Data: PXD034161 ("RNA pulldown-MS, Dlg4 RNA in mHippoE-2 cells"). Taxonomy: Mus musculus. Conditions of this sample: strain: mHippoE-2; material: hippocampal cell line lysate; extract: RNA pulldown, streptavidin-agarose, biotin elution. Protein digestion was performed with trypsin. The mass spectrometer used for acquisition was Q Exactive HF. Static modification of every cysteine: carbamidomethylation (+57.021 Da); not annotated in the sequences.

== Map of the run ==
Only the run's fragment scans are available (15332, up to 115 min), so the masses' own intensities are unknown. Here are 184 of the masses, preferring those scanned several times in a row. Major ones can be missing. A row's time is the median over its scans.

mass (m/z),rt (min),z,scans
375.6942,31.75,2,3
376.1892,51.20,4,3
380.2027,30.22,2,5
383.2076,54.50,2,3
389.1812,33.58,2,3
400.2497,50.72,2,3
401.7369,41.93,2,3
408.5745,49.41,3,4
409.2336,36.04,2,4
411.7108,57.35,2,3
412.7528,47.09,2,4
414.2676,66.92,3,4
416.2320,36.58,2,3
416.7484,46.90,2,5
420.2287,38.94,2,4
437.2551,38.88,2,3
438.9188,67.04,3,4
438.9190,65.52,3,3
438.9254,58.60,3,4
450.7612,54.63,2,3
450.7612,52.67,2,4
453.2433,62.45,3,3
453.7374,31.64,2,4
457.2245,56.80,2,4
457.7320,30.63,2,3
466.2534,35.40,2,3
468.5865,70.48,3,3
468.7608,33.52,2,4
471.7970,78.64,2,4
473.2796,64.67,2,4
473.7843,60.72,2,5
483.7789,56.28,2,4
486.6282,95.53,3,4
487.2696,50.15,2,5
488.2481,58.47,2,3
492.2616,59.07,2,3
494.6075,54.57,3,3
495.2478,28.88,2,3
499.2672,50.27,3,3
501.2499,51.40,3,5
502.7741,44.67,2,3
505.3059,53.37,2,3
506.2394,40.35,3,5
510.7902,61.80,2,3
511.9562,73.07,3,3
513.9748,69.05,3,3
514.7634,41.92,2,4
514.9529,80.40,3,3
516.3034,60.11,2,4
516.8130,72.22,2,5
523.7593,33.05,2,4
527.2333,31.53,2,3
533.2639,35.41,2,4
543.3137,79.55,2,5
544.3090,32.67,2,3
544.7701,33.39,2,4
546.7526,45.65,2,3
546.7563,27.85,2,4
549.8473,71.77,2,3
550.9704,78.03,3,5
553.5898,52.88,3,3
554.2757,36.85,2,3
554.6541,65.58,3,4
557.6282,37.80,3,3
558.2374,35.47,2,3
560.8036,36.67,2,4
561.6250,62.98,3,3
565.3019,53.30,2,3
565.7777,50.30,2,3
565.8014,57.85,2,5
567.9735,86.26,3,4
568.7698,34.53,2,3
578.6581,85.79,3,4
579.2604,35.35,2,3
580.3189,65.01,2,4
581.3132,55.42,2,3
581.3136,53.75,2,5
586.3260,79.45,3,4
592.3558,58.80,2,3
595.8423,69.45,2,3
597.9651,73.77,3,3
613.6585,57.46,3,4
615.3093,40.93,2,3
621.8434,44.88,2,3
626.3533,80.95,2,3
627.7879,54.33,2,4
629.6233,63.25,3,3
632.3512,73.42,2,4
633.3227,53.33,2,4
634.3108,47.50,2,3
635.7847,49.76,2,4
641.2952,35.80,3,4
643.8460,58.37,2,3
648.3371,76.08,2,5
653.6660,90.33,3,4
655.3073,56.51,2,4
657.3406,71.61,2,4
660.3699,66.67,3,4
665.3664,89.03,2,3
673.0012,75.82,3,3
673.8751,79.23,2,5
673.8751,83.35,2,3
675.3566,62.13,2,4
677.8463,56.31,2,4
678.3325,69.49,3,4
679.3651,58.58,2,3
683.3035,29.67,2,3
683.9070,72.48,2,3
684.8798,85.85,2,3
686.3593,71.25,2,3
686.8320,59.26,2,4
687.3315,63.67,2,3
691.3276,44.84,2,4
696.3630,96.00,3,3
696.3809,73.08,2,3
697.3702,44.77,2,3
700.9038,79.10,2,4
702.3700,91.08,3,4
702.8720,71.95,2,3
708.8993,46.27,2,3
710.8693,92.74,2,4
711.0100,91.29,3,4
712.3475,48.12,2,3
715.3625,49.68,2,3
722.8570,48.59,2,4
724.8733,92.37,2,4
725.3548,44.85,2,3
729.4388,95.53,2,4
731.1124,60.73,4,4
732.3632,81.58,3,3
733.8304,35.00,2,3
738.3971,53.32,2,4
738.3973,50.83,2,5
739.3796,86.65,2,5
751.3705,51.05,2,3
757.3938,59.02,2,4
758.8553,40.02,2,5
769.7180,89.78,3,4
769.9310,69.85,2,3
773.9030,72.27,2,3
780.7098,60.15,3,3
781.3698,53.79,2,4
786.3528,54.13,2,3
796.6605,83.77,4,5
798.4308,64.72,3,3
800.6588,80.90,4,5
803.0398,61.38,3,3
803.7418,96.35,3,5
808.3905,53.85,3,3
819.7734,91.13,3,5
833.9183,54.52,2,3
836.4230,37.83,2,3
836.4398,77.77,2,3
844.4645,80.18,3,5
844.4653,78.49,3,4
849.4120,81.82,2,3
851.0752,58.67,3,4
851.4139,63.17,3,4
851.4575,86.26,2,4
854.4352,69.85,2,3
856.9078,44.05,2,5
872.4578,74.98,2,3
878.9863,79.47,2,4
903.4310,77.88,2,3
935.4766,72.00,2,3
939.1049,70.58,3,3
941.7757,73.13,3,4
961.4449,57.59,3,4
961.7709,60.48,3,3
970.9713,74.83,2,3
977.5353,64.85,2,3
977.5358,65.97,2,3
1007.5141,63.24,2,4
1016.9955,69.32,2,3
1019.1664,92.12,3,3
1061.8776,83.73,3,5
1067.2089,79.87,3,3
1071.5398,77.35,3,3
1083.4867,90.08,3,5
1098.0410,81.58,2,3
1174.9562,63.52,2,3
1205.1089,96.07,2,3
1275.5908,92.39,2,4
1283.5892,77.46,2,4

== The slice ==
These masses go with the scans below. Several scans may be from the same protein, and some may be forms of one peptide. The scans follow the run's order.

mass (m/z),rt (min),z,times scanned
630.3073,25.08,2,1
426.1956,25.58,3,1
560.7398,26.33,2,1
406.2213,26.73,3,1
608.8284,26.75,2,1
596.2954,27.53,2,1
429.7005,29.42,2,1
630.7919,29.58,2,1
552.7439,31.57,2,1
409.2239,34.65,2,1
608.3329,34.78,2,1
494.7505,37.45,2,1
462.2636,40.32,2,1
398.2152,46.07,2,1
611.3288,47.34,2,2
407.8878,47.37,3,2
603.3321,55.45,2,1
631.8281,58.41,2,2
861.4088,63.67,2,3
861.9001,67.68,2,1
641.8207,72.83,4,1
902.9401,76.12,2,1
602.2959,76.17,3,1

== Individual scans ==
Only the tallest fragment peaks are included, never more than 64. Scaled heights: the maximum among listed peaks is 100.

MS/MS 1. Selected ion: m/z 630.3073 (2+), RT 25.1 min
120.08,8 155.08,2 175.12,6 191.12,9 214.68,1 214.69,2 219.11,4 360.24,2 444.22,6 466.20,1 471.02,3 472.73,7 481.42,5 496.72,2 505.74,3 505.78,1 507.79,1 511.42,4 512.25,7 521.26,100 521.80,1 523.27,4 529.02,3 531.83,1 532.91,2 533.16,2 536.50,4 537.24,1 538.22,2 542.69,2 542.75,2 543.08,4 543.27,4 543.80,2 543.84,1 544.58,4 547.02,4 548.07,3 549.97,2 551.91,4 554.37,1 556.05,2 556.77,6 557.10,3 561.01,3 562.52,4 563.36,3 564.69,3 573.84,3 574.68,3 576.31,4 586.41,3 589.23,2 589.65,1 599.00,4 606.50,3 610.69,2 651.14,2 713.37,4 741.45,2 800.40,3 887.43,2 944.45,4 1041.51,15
Putative peptide: FAPGSSHSEGKR, probability 99%
From: Leucine zipper protein 1 (Luzp1, Q8R4U7)
Interpreted peaks: 120.08 (imm(F)), 155.08 (PG internal), 175.12 (y(1)), 191.12 (a(2)), 219.11 (b(2)), 360.24 (y(3)), 444.22 (y(8)^2), 466.20 (PGSSH internal), 472.73 (y(9)^2), 512.25 (y(10)-H2O^2), 521.26 (y(10)^2), 556.77 (y(11)^2), 576.31 (y(5)), 713.37 (y(6)), 800.40 (y(7)), 887.43 (y(8)), 944.45 (y(9)), 1041.51 (y(10))

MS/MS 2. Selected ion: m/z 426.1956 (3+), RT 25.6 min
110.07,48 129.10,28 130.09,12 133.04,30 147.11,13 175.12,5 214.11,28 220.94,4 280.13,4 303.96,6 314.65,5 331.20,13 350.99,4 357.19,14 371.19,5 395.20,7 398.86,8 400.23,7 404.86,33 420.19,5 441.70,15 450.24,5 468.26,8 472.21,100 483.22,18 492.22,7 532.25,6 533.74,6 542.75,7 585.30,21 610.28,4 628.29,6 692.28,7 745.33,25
Putative peptide: RAEDLCHTM[Oxidation]K, probability 99%
From: Leucine zipper protein 1 (Luzp1, Q8R4U7)
Interpreted peaks: 110.07 (imm(H)), 129.10 (y(1)-H2O), 130.09 (y(1)-NH3), 133.04 (imm(C(cam))), 147.11 (y(1)), 331.20 (y(3)-CH4SO), 357.19 (b(3)), 395.20 (y(3)), 404.86 (precursor-CH4SO^3), 420.19 (precursor-H2O^3), 441.70 (b(7)^2), 468.26 (y(4)-CH4SO), 472.21 (b(4)), 483.22 (b(8)-H2O^2), 492.22 (b(8)^2), 532.25 (y(4)), 585.30 (b(5)), 628.29 (y(5)-CH4SO), 692.28 (y(5)), 745.33 (b(6))

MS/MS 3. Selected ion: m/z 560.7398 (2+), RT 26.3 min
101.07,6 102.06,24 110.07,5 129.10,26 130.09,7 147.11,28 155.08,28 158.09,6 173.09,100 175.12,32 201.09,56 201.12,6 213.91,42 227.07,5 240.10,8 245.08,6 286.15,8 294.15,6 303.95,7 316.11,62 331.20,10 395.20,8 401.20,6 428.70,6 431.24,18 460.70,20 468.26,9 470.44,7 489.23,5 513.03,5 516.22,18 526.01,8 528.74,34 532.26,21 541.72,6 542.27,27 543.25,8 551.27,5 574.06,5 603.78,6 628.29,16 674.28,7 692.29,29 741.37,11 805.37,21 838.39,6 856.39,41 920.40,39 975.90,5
Compared with scan 2, the neutral mass is about 156.10 Da lighter. Recurring here: scan 2's y(1), y(3), y(4) and y(5). Moved by the same mass: scan 2's b(3) to 201.09 (b(2) here), b(4) to 316.11 (b(3) here).
Putative peptide: AEDLCHTM[Oxidation]K, probability 99%
From: Leucine zipper protein 1 (Luzp1, Q8R4U7)
Interpreted peaks: 102.06 (imm(E)), 110.07 (imm(H)), 129.10 (y(1)-H2O), 130.09 (y(1)-NH3), 147.11 (y(1)), 173.09 (a(2)), 201.09 (b(2)), 227.07 (ED-H2O internal), 245.08 (ED internal), 294.15 (y(2)), 316.11 (b(3)), 331.20 (y(3)-CH4SO), 395.20 (y(3)), 428.70 (y(7)-CH4SO^2), 460.70 (y(7)^2), 468.26 (y(4)-CH4SO), 516.22 (y(8)-H2O^2), 528.74 (precursor-CH4SO^2), 532.26 (y(4)), 628.29 (y(5)-CH4SO), 674.28 (y(5)-H2O), 692.29 (y(5)), 741.37 (y(6)-CH4SO), 805.37 (y(6)), 856.39 (y(7)-CH4SO), 920.40 (y(7))

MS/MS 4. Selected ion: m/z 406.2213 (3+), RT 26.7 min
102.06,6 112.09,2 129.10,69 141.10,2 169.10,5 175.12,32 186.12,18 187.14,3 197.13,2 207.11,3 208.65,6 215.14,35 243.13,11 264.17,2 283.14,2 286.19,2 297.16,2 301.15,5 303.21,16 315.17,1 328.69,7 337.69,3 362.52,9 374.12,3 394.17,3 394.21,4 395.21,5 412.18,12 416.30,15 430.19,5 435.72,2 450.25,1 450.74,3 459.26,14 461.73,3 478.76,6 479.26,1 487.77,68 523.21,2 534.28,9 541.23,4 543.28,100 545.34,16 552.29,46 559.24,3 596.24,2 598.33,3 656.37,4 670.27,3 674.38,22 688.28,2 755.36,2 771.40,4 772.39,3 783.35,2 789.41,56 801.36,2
Putative peptide: IEGKDEEIKR, probability 99%
From: Leucine zipper protein 1 (Luzp1, Q8R4U7)
Interpreted peaks: 102.06 (imm(E)), 112.09 (imm(R-NH3)), 175.12 (y(1)), 186.12 (GK internal), 208.65 (y(3)^2), 215.14 (a(2)), 243.13 (b(2)), 264.17 (y(4)-H2O^2), 286.19 (y(2)-NH3), 297.16 (EGK-H2O internal), 301.15 (GKD internal), 303.21 (y(2)), 315.17 (EGK internal), 328.69 (y(5)-H2O^2), 337.69 (y(5)^2), 374.12 (DEE internal), 395.21 (y(6)^2), 416.30 (y(3)), 430.19 (EGKD internal), 450.25 (y(7)-H2O^2), 450.74 (y(7)-NH3^2), 459.26 (y(7)^2), 478.76 (y(8)-H2O^2), 479.26 (y(8)-NH3^2), 487.77 (y(8)^2), 543.28 (b(5)), 545.34 (y(4)), 552.29 (y(9)^2), 656.37 (y(5)-H2O), 674.38 (y(5)), 771.40 (y(6)-H2O), 772.39 (y(6)-NH3), 783.35 (b(7)-H2O), 789.41 (y(6)), 801.36 (b(7))

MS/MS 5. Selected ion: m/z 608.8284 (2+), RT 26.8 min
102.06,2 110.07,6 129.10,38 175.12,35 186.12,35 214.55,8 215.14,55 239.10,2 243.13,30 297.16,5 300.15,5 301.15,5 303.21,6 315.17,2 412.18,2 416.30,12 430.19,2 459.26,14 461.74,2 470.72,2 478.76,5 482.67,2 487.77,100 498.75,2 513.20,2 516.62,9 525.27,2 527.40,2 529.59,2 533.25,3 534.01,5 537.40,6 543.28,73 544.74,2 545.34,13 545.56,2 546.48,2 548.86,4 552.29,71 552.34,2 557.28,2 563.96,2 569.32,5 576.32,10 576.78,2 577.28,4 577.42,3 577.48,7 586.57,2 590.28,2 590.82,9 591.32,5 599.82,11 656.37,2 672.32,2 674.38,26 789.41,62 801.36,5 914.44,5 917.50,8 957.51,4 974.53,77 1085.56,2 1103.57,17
Same neutral mass as scan 4, at another charge and at about the same time. Recurring here: that scan's y(2), y(3), y(4), y(5), y(6), y(7)^2, y(8)^2 and y(9)^2.
Putative peptide: IEGKDEEIKR, probability 99%
From: Leucine zipper protein 1 (Luzp1, Q8R4U7)
Interpreted peaks: 102.06 (imm(E)), 175.12 (y(1)), 186.12 (GK internal), 215.14 (a(2)), 243.13 (b(2)), 297.16 (EGK-H2O internal), 300.15 (b(3)), 301.15 (GKD internal), 303.21 (y(2)), 315.17 (EGK internal), 416.30 (y(3)), 430.19 (EGKD internal), 459.26 (y(7)^2), 478.76 (y(8)-H2O^2), 487.77 (y(8)^2), 525.27 (b(5)-H2O), 543.28 (b(5)), 545.34 (y(4)), 552.29 (y(9)^2), 599.82 (precursor-H2O^2), 656.37 (y(5)-H2O), 672.32 (b(6)), 674.38 (y(5)), 789.41 (y(6)), 801.36 (b(7)), 914.44 (b(8)), 917.50 (y(7)), 974.53 (y(8)), 1085.56 (y(9)-H2O), 1103.57 (y(9))

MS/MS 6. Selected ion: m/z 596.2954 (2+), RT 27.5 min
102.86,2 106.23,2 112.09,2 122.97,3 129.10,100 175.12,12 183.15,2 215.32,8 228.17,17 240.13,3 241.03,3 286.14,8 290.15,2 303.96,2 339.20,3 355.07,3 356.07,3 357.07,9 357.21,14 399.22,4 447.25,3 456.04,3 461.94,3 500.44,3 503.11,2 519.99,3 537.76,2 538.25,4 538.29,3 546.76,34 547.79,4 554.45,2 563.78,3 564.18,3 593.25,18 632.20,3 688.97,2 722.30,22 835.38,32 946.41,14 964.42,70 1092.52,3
Putative peptide: VKELESSEDR, probability 99%
From: Leucine zipper protein 1 (Luzp1, Q8R4U7)
Interpreted peaks: 112.09 (imm(R-NH3)), 175.12 (y(1)), 228.17 (b(2)), 290.15 (y(2)), 339.20 (b(3)-H2O), 357.21 (b(3)), 537.76 (y(9)-H2O^2), 538.25 (y(9)-NH3^2), 546.76 (y(9)^2), 593.25 (y(5)), 722.30 (y(6)), 835.38 (y(7)), 946.41 (y(8)-H2O), 964.42 (y(8)), 1092.52 (y(9))

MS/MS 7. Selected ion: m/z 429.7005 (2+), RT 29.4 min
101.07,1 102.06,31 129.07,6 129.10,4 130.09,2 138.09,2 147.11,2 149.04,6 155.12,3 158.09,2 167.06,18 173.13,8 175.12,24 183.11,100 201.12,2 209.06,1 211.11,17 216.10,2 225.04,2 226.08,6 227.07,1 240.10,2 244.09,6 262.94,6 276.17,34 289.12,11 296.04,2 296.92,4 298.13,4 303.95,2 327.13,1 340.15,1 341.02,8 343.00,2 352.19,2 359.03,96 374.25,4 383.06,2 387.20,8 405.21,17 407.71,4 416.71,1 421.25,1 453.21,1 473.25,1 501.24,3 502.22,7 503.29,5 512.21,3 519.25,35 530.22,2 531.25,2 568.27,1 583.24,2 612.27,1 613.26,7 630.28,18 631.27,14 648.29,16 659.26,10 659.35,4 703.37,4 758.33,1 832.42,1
Putative peptide: [Gln->pyro-Glu]-QVENETR, probability 99%
From: Leucine zipper protein 1 (Luzp1, Q8R4U7)
Interpreted peaks: 101.07 (imm(Q)), 102.06 (imm(E)), 158.09 (y(1)-NH3), 175.12 (y(1)), 183.11 (a(2)), 211.11 (b(2)), 216.10 (EN-CO internal), 226.08 (EN-H2O internal), 244.09 (EN internal), 276.17 (y(2)), 340.15 (b(3)), 387.20 (y(3)-H2O), 405.21 (y(3)), 501.24 (y(4)-H2O), 502.22 (y(4)-NH3), 519.25 (y(4)), 583.24 (b(5)), 630.28 (y(5)-H2O), 631.27 (y(5)-NH3), 648.29 (y(5))
Likely also present: QQSLEAEEAKR, charge 3, m/z 430.22; its peaks: 374.25 (y(3)), 503.29 (y(4)), 703.37 (y(6)), 832.42 (y(7))

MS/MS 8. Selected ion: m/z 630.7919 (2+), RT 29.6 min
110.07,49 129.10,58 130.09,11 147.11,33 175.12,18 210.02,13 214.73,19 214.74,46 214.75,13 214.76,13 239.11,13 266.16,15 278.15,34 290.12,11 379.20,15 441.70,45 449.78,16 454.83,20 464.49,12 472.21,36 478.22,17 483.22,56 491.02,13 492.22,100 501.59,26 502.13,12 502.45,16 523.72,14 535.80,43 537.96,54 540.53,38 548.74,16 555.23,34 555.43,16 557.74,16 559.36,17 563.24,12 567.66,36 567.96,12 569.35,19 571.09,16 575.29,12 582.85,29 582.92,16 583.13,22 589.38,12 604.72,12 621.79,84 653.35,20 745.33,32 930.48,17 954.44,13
Against scan 2, this peptide measures about 16.00 Da lighter. Shared peaks include scan 2's b(4), b(6), b(7)^2, b(8)^2 and y(1). Moved by the same mass: scan 2's y(3) to 379.20.
Putative peptide: RAEDLCHTMK, probability 90%
From: Leucine zipper protein 1 (Luzp1, Q8R4U7)
Interpreted peaks: 110.07 (imm(H)), 129.10 (y(1)-H2O), 130.09 (y(1)-NH3), 147.11 (y(1)), 278.15 (y(2)), 379.20 (y(3)), 441.70 (b(7)^2), 472.21 (b(4)), 483.22 (b(8)-H2O^2), 492.22 (b(8)^2), 548.74 (b(9)-H2O^2), 557.74 (b(9)^2), 621.79 (precursor-H2O^2), 745.33 (b(6))

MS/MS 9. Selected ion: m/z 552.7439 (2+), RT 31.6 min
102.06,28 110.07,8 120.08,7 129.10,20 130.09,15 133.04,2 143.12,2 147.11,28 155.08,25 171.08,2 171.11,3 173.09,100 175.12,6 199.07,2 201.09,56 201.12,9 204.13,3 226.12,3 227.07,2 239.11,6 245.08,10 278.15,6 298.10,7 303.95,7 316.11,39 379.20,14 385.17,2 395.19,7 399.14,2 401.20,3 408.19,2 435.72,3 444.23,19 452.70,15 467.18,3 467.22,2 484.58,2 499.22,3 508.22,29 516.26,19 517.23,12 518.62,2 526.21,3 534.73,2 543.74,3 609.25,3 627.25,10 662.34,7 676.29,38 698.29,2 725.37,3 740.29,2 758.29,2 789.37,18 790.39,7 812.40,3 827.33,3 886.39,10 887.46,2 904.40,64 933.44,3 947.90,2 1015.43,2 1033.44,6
Relative to scan 3, this peptide measures about 15.99 Da lighter. Recurring here: scan 3's b(2), b(3) and y(1). Shifted by that mass: that scan's y(2) to 278.15, y(3) to 379.20, y(4) to 516.26, y(5) to 676.29, y(6) to 789.37.
Putative peptide: AEDLCHTMK, probability 99%
From: Leucine zipper protein 1 (Luzp1, Q8R4U7)
Interpreted peaks: 102.06 (imm(E)), 110.07 (imm(H)), 129.10 (y(1)-H2O), 130.09 (y(1)-NH3), 133.04 (imm(C(cam))), 147.11 (y(1)), 173.09 (a(2)), 201.09 (b(2)), 227.07 (ED-H2O internal), 239.11 (HT internal), 245.08 (ED internal), 278.15 (y(2)), 298.10 (CH internal), 316.11 (b(3)), 379.20 (y(3)), 395.19 (y(6)^2), 399.14 (CHT internal), 452.70 (y(7)^2), 508.22 (y(8)-H2O^2), 516.26 (y(4)), 517.23 (y(8)^2), 526.21 (DLCH internal), 543.74 (precursor-H2O^2), 676.29 (y(5)), 789.37 (y(6)), 827.33 (b(7)), 886.39 (y(7)-H2O), 904.40 (y(7)), 1015.43 (y(8)-H2O), 1033.44 (y(8))

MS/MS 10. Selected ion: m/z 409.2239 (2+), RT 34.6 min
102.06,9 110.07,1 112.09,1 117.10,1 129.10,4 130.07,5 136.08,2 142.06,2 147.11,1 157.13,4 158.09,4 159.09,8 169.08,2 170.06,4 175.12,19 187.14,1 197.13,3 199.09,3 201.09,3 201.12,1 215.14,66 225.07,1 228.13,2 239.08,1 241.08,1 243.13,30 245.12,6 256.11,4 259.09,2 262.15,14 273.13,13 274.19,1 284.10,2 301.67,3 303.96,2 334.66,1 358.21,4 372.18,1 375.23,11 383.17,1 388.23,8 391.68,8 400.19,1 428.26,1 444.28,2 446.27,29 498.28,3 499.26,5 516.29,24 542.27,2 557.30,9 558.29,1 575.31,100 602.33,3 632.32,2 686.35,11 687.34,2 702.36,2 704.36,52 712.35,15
Putative peptide: LEEALSR, probability 99%
From: Leucine zipper protein 1 (Luzp1, Q8R4U7) (or a close relative)
Interpreted peaks: 102.06 (imm(E)), 112.09 (imm(R-NH3)), 158.09 (y(1)-NH3), 175.12 (y(1)), 201.09 (EA internal), 201.12 (LS internal), 215.14 (a(2)), 241.08 (EE-H2O internal), 243.13 (b(2)), 245.12 (y(2)-NH3), 259.09 (EE internal), 262.15 (y(2)), 358.21 (y(3)-NH3), 372.18 (b(3)), 375.23 (y(3)), 428.26 (y(4)-H2O), 446.27 (y(4)), 557.30 (y(5)-H2O), 558.29 (y(5)-NH3), 575.31 (y(5)), 686.35 (y(6)-H2O), 704.36 (y(6))

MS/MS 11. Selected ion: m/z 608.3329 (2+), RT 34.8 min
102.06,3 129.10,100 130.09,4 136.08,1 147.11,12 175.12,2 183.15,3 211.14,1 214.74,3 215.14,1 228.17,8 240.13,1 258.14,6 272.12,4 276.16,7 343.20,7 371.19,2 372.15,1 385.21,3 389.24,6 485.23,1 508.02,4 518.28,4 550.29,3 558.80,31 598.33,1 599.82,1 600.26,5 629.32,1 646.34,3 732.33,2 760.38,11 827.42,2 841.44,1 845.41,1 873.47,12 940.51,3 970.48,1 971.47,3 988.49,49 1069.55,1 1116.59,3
Putative peptide: VKDLNQEIEK, probability 99%
From: Leucine zipper protein 1 (Luzp1, Q8R4U7)
Interpreted peaks: 102.06 (imm(E)), 129.10 (y(1)-H2O), 130.09 (y(1)-NH3), 147.11 (y(1)), 211.14 (b(2)-NH3), 228.17 (b(2)), 258.14 (y(2)-H2O), 276.16 (y(2)), 343.20 (b(3)), 371.19 (QEI internal), 372.15 (NQE internal), 389.24 (y(3)), 485.23 (LNQE internal), 518.28 (y(4)), 550.29 (y(9)-NH3^2), 558.80 (y(9)^2), 599.82 (precursor-NH3^2), 629.32 (y(5)-NH3), 646.34 (y(5)), 760.38 (y(6)), 827.42 (b(7)), 873.47 (y(7)), 940.51 (b(8)), 970.48 (y(8)-H2O), 971.47 (y(8)-NH3), 988.49 (y(8)), 1069.55 (b(9)), 1116.59 (y(9))

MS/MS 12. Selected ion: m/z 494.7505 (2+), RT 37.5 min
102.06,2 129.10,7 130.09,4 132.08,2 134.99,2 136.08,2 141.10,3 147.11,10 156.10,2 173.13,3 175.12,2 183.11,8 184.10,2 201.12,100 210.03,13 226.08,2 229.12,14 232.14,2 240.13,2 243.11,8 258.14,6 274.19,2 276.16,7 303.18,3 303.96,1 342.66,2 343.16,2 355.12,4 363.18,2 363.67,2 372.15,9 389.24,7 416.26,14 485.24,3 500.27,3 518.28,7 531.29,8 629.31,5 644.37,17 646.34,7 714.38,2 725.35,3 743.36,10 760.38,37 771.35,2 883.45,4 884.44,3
Against scan 11, the neutral mass is about 227.16 Da lighter. Recurring here: scan 11's y(1), y(2), y(3), y(4), y(5) and y(6).
Putative peptide: DLNQEIEK, probability 99%
From: Leucine zipper protein 1 (Luzp1, Q8R4U7)
Interpreted peaks: 102.06 (imm(E)), 129.10 (y(1)-H2O), 130.09 (y(1)-NH3), 147.11 (y(1)), 201.12 (a(2)), 229.12 (b(2)), 243.11 (NQ internal), 258.14 (y(2)-H2O), 276.16 (y(2)), 343.16 (b(3)), 372.15 (NQE internal), 389.24 (y(3)), 485.24 (LNQE internal), 500.27 (y(4)-H2O), 518.28 (y(4)), 629.31 (y(5)-NH3), 646.34 (y(5)), 743.36 (y(6)-NH3), 760.38 (y(6))

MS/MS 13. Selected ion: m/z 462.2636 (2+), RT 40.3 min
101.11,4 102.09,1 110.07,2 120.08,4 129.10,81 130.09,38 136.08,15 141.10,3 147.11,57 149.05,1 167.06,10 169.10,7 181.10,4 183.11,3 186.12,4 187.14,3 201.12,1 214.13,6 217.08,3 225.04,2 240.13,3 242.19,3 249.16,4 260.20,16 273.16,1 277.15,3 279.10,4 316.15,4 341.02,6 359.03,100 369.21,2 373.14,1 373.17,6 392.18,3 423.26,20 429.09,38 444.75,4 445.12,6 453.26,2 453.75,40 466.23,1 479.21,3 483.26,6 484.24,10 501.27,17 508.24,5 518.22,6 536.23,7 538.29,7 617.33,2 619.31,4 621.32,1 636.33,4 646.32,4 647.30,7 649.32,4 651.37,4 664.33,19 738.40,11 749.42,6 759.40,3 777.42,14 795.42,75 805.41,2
Putative peptide: KGSLDYLK, probability 99%
From: Leucine zipper protein 1 (Luzp1, Q8R4U7)
Interpreted peaks: 101.11 (a(1)), 129.10 (y(1)-H2O), 130.09 (y(1)-NH3), 136.08 (imm(Y)), 147.11 (y(1)), 169.10 (b(2)-NH3), 183.11 (SL-H2O internal), 186.12 (b(2)), 201.12 (SL internal), 242.19 (y(2)-H2O), 249.16 (YL-CO internal), 260.20 (y(2)), 273.16 (b(3)), 277.15 (YL internal), 279.10 (DY internal), 316.15 (SLD internal), 369.21 (b(4)-NH3), 373.17 (GSLD internal), 392.18 (LDY internal), 423.26 (y(3)), 453.26 (precursor-H2O^2), 453.75 (precursor-NH3^2), 479.21 (SLDY internal), 483.26 (b(5)-H2O), 484.24 (b(5)-NH3), 501.27 (b(5)), 538.29 (y(4)), 636.33 (a(6)), 646.32 (b(6)-H2O), 647.30 (b(6)-NH3), 651.37 (y(5)), 664.33 (b(6)), 738.40 (y(6)), 749.42 (a(7)), 759.40 (b(7)-H2O), 777.42 (b(7)), 795.42 (y(7))

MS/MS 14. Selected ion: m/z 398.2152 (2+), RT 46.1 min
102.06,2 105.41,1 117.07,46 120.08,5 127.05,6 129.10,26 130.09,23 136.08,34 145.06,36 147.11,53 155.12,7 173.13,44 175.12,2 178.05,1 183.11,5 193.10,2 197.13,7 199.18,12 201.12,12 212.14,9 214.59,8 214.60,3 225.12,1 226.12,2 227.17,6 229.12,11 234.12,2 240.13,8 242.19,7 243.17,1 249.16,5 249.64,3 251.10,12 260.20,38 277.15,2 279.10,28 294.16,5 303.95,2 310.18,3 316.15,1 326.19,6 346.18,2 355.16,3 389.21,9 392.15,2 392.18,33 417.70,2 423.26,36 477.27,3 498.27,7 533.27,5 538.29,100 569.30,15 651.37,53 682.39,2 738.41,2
Relative to scan 13, this peptide measures about 128.10 Da lighter. Shared peaks include that scan's y(1), y(2), y(3), y(4), y(5) and y(6). Shifted by that mass: that scan's b(3) to 145.06 (b(2) here).
Putative peptide: GSLDYLK, probability 99%
From: Leucine zipper protein 1 (Luzp1, Q8R4U7)
Interpreted peaks: 117.07 (a(2)), 127.05 (b(2)-H2O), 129.10 (y(1)-H2O), 130.09 (y(1)-NH3), 136.08 (imm(Y)), 145.06 (b(2)), 147.11 (y(1)), 173.13 (SL-CO internal), 183.11 (SL-H2O internal), 201.12 (SL internal), 229.12 (LD internal), 240.13 (b(3)-H2O), 242.19 (y(2)-H2O), 243.17 (y(2)-NH3), 249.16 (YL-CO internal), 251.10 (DY-CO internal), 260.20 (y(2)), 277.15 (YL internal), 279.10 (DY internal), 316.15 (SLD internal), 326.19 (y(5)^2), 355.16 (b(4)-H2O), 389.21 (precursor-H2O^2), 392.18 (LDY internal), 423.26 (y(3)), 538.29 (y(4)), 651.37 (y(5)), 738.41 (y(6))

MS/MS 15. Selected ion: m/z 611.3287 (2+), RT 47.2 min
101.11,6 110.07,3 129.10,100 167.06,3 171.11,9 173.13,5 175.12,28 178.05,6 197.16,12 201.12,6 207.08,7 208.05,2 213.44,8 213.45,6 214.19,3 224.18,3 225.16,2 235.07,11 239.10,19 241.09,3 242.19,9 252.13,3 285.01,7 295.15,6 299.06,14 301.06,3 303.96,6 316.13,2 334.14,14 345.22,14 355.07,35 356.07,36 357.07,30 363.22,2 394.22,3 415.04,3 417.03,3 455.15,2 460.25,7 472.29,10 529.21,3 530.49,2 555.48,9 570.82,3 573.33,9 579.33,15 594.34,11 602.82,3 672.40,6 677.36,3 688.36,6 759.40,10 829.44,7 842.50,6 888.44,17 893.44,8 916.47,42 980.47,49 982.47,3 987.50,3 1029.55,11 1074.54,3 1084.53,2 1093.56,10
Putative peptide: KISSELEM[Oxidation]LR, probability 99%
From: Leucine zipper protein 1 (Luzp1, Q8R4U7)
Interpreted peaks: 101.11 (a(1)), 175.12 (y(1)), 214.19 (a(2)), 224.18 (b(2)-H2O), 225.16 (b(2)-NH3), 242.19 (b(2)), 579.33 (precursor-CH4SO^2), 602.82 (precursor-NH3^2), 677.36 (y(5)), 829.44 (y(7)-CH4SO), 893.44 (y(7)), 916.47 (y(8)-CH4SO), 980.47 (y(8)), 1029.55 (y(9)-CH4SO), 1093.56 (y(9))

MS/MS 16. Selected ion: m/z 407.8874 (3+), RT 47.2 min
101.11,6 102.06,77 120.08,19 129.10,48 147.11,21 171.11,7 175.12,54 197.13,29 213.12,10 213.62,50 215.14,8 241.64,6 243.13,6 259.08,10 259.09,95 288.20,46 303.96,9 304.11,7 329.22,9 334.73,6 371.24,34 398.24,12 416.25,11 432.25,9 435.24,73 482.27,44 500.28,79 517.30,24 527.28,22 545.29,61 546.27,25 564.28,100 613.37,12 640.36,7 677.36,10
Putative peptide: KISSELEM[Oxidation]LR, probability 99%
From: Leucine zipper protein 1 (Luzp1, Q8R4U7)
Interpreted peaks: 101.11 (a(1)), 102.06 (imm(E)), 175.12 (y(1)), 215.14 (EL-CO internal), 243.13 (EL internal), 288.20 (y(2)), 304.11 (SSE internal), 329.22 (b(3)), 371.24 (y(3)-CH4SO), 398.24 (b(4)-H2O), 416.25 (b(4)), 435.24 (y(3)), 500.28 (y(4)-CH4SO), 517.30 (a(5)), 527.28 (b(5)-H2O), 545.29 (b(5)), 546.27 (y(4)-H2O), 564.28 (y(4)), 613.37 (y(5)-CH4SO), 640.36 (b(6)-H2O), 677.36 (y(5))

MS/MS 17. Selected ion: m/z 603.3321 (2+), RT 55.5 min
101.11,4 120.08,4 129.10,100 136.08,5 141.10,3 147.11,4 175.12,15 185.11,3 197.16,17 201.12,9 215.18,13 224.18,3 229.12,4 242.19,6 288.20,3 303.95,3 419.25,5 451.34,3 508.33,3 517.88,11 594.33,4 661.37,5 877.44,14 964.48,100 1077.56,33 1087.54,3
Against scan 16, this peptide measures about 15.99 Da lighter. The peaks in common include that scan's y(1) and y(2). Shifted by that mass: that scan's y(3) to 419.25, y(5) to 661.37.
Putative peptide: KISSELEMLR, probability 99%
From: Leucine zipper protein 1 (Luzp1, Q8R4U7)
Interpreted peaks: 101.11 (a(1)), 175.12 (y(1)), 201.12 (IS internal), 224.18 (b(2)-H2O), 242.19 (b(2)), 288.20 (y(2)), 419.25 (y(3)), 594.33 (precursor-H2O^2), 661.37 (y(5)), 877.44 (y(7)), 964.48 (y(8)), 1077.56 (y(9))

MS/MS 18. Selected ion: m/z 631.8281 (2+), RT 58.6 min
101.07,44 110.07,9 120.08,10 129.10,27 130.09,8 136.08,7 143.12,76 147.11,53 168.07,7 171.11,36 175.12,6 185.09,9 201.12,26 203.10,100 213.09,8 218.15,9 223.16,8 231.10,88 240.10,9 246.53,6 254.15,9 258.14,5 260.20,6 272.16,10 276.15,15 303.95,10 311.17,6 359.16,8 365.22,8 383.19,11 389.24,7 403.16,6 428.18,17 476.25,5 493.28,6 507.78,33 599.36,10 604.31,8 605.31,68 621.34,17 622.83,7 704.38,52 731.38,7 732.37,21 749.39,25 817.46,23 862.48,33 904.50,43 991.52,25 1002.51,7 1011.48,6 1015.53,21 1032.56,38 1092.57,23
Putative peptide: TEQSLVSELEK, probability 99%
From: Leucine zipper protein 1 (Luzp1, Q8R4U7)
Interpreted peaks: 101.07 (imm(Q)), 129.10 (y(1)-H2O), 130.09 (y(1)-NH3), 147.11 (y(1)), 201.12 (SL internal), 203.10 (a(2)), 213.09 (b(2)-H2O), 231.10 (b(2)), 258.14 (y(2)-H2O), 276.15 (y(2)), 359.16 (b(3)), 389.24 (y(3)), 428.18 (b(4)-H2O), 507.78 (y(9)-H2O^2), 605.31 (y(5)), 622.83 (precursor-H2O^2), 704.38 (y(6)), 817.46 (y(7)), 904.50 (y(8)), 1015.53 (y(9)-NH3), 1032.56 (y(9))
Likely also present: GLTELQQQFAK, charge 2, m/z 631.84; its peaks: 171.11 (b(2)), 218.15 (y(2)), 272.16 (b(3)), 365.22 (y(3)), 493.28 (y(4)), 621.34 (y(5)), 749.39 (y(6)), 862.48 (y(7)), 991.52 (y(8)), 1092.57 (y(9))

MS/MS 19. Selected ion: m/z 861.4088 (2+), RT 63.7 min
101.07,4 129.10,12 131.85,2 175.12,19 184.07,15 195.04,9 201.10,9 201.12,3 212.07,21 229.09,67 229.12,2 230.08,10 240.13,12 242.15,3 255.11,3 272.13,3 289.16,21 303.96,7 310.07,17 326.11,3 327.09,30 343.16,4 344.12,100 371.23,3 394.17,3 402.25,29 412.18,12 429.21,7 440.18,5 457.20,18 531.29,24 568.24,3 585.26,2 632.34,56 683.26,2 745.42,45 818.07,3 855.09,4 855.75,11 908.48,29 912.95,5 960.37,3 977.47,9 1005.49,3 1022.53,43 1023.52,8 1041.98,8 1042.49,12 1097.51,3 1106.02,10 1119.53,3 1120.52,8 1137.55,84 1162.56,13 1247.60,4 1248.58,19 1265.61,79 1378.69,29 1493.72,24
Putative peptide: NNDLQDNYLTELNR, probability 99%
From: Leucine zipper protein 1 (Luzp1, Q8R4U7)
Interpreted peaks: 101.07 (imm(Q)), 175.12 (y(1)), 201.10 (a(2)), 201.12 (DL-CO internal), 212.07 (b(2)-NH3), 229.09 (b(2)), 229.12 (DL internal), 230.08 (ND internal), 242.15 (LQ internal), 272.13 (y(2)-NH3), 289.16 (y(2)), 326.11 (b(3)-H2O), 327.09 (b(3)-NH3), 343.16 (NDL internal), 344.12 (b(3)), 402.25 (y(3)), 429.21 (a(4)), 440.18 (b(4)-NH3), 457.20 (b(4)), 531.29 (y(4)), 568.24 (b(5)-NH3), 632.34 (y(5)), 683.26 (b(6)-NH3), 745.42 (y(6)), 908.48 (y(7)), 960.37 (b(8)-NH3), 1005.49 (y(8)-NH3), 1022.53 (y(8)), 1120.52 (y(9)-NH3), 1137.55 (y(9)), 1247.60 (y(10)-H2O), 1248.58 (y(10)-NH3), 1265.61 (y(10)), 1378.69 (y(11)), 1493.72 (y(12))

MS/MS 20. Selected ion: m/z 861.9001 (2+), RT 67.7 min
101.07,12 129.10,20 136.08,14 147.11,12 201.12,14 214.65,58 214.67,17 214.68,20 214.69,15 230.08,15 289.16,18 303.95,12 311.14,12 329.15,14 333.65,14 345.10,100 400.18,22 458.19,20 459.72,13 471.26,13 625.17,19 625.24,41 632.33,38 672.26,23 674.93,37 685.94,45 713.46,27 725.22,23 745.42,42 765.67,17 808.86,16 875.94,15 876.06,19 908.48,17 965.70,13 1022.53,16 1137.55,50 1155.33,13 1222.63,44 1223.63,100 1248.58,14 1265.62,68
Relative to scan 19, this peptide measures about 0.98 Da heavier. Recurring here: that scan's y(2), y(5), y(6), y(7), y(8), y(9) and y(10). Shifted by that mass: that scan's b(2) to 230.08, b(3) to 345.10, b(4) to 458.19.
Putative peptide: NN[Deamidated]DLQDNYLTELNR, probability 55%; alternatively N[Deamidated]NDLQDNYLTELNR, probability 45%
Too few site-determining ions to place the modification firmly.
From: Leucine zipper protein 1 (Luzp1, Q8R4U7)
Interpreted peaks (top candidate): 101.07 (imm(Q)), 136.08 (imm(Y)), 230.08 (b(2)), 289.16 (y(2)), 345.10 (b(3)), 458.19 (b(4)), 632.33 (y(5)), 745.42 (y(6)), 908.48 (y(7)), 1022.53 (y(8)), 1137.55 (y(9)), 1248.58 (y(10)-NH3), 1265.62 (y(10))

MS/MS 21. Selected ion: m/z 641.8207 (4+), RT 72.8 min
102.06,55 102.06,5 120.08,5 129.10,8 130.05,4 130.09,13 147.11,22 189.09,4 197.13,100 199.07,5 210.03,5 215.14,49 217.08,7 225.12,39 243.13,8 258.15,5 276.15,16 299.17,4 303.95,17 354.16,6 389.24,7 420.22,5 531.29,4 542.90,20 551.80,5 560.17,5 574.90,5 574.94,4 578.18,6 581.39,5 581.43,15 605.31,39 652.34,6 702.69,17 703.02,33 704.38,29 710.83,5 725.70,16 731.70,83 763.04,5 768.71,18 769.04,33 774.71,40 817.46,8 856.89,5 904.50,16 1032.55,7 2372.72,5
Compared with scan 18, this peptide measures about 1301.61 Da heavier. Shared peaks include scan 18's y(1), y(2), y(3), y(5), y(6), y(7), y(8) and y(9).
Putative peptide: ELESSEDRLDKTEQSLVSELEK, probability 99%
From: Leucine zipper protein 1 (Luzp1, Q8R4U7)
Interpreted peaks: 102.06 (a(1)), 129.10 (y(1)-H2O), 130.09 (y(1)-NH3), 147.11 (y(1)), 189.09 (ES-CO internal), 199.07 (ES-H2O internal), 215.14 (a(2)), 217.08 (ES internal), 225.12 (b(2)-H2O), 243.13 (b(2)), 258.15 (y(2)-H2O), 276.15 (y(2)), 354.16 (b(3)-H2O), 389.24 (y(3)), 605.31 (y(5)), 702.69 (y(18)^3), 703.02 (y(18)^3 iso1), 704.38 (y(6)), 731.70 (y(19)^3), 774.71 (y(20)^3), 817.46 (y(7)), 904.50 (y(8)), 1032.55 (y(9))

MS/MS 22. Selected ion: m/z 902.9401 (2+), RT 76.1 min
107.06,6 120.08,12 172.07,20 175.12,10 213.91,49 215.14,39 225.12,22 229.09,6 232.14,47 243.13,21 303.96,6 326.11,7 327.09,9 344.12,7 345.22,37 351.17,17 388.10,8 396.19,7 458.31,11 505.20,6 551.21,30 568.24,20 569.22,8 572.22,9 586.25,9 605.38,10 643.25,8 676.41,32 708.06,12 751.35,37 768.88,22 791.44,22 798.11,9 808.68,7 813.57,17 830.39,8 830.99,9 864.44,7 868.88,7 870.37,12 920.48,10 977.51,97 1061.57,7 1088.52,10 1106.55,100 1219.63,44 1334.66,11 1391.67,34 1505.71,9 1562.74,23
Putative peptide: ELGNGDIEGEDAFLLGR, probability 99%
From: Leucine zipper protein 1 (Luzp1, Q8R4U7)
Interpreted peaks: 120.08 (imm(F)), 172.07 (GN internal), 175.12 (y(1)), 215.14 (a(2)), 225.12 (b(2)-H2O), 229.09 (GNG internal), 232.14 (y(2)), 243.13 (b(2)), 344.12 (GNGD internal), 345.22 (y(3)), 396.19 (b(4)-H2O), 458.31 (y(4)), 568.24 (b(6)-H2O), 569.22 (b(6)-NH3), 586.25 (b(6)), 605.38 (y(5)), 676.41 (y(6)), 791.44 (y(7)), 920.48 (y(8)), 977.51 (y(9)), 1088.52 (y(10)-H2O), 1106.55 (y(10)), 1219.63 (y(11)), 1334.66 (y(12)), 1391.67 (y(13)), 1505.71 (y(14)), 1562.74 (y(15))

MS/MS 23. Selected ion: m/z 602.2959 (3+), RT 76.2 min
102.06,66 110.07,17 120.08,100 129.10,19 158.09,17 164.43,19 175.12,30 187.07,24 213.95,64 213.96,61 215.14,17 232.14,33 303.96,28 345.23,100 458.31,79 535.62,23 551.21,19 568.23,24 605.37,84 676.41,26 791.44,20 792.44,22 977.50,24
Same neutral mass as scan 22, at another charge and at about the same time. Shared peaks include that scan's y(1), y(2), y(3), y(4), y(5), y(6), y(7) and y(9).
Putative peptide: ELGNGDIEGEDAFLLGR, probability 99%
From: Leucine zipper protein 1 (Luzp1, Q8R4U7)
Interpreted peaks: 102.06 (a(1)), 120.08 (imm(F)), 158.09 (y(1)-NH3), 175.12 (y(1)), 187.07 (EG internal), 215.14 (a(2)), 232.14 (y(2)), 345.23 (y(3)), 458.31 (y(4)), 568.23 (b(6)-H2O), 605.37 (y(5)), 676.41 (y(6)), 791.44 (y(7)), 977.50 (y(9))

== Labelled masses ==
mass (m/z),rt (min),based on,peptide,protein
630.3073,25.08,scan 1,FAPGSSHSEGKR,Luzp1
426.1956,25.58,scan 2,RAEDLCHTM[Oxidation]K,Luzp1
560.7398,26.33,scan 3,AEDLCHTM[Oxidation]K,Luzp1
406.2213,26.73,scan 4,IEGKDEEIKR,Luzp1
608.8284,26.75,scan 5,IEGKDEEIKR,Luzp1
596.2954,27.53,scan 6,VKELESSEDR,Luzp1
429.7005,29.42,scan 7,[Gln->pyro-Glu]-QVENETR,Luzp1
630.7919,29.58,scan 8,RAEDLCHTMK,Luzp1
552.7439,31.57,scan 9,AEDLCHTMK,Luzp1
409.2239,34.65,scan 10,LEEALSR,Luzp1 (or a close relative)
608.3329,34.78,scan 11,VKDLNQEIEK,Luzp1
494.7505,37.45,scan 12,DLNQEIEK,Luzp1
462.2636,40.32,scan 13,KGSLDYLK,Luzp1
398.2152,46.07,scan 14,GSLDYLK,Luzp1
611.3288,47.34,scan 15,KISSELEM[Oxidation]LR,Luzp1
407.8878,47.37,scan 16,KISSELEM[Oxidation]LR,Luzp1
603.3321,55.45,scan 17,KISSELEMLR,Luzp1
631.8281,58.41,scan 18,TEQSLVSELEK,Luzp1
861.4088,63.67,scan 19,NNDLQDNYLTELNR,Luzp1
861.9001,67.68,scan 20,NN[Deamidated]DLQDNYLTELNR (site uncertain),Luzp1
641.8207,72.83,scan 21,ELESSEDRLDKTEQSLVSELEK,Luzp1
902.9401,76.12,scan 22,ELGNGDIEGEDAFLLGR,Luzp1
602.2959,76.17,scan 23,ELGNGDIEGEDAFLLGR,Luzp1

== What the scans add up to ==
- Scans 1, 2, 3, 4, 5, 6, 7, 8, 9, 10, 11, 12, 13, 14, 15, 16, 17, 18, 19, 20, 21, 22 and 23: 16 peptides of Leucine zipper protein 1 (Luzp1, Q8R4U7). These scans cover residues 75-93, 123-129, 150-159, 162-185, 259-273, 289-298, 320-333, 353-369 and 456-467 of its 1068 residues. 1 of the peptides could also come from a close relative.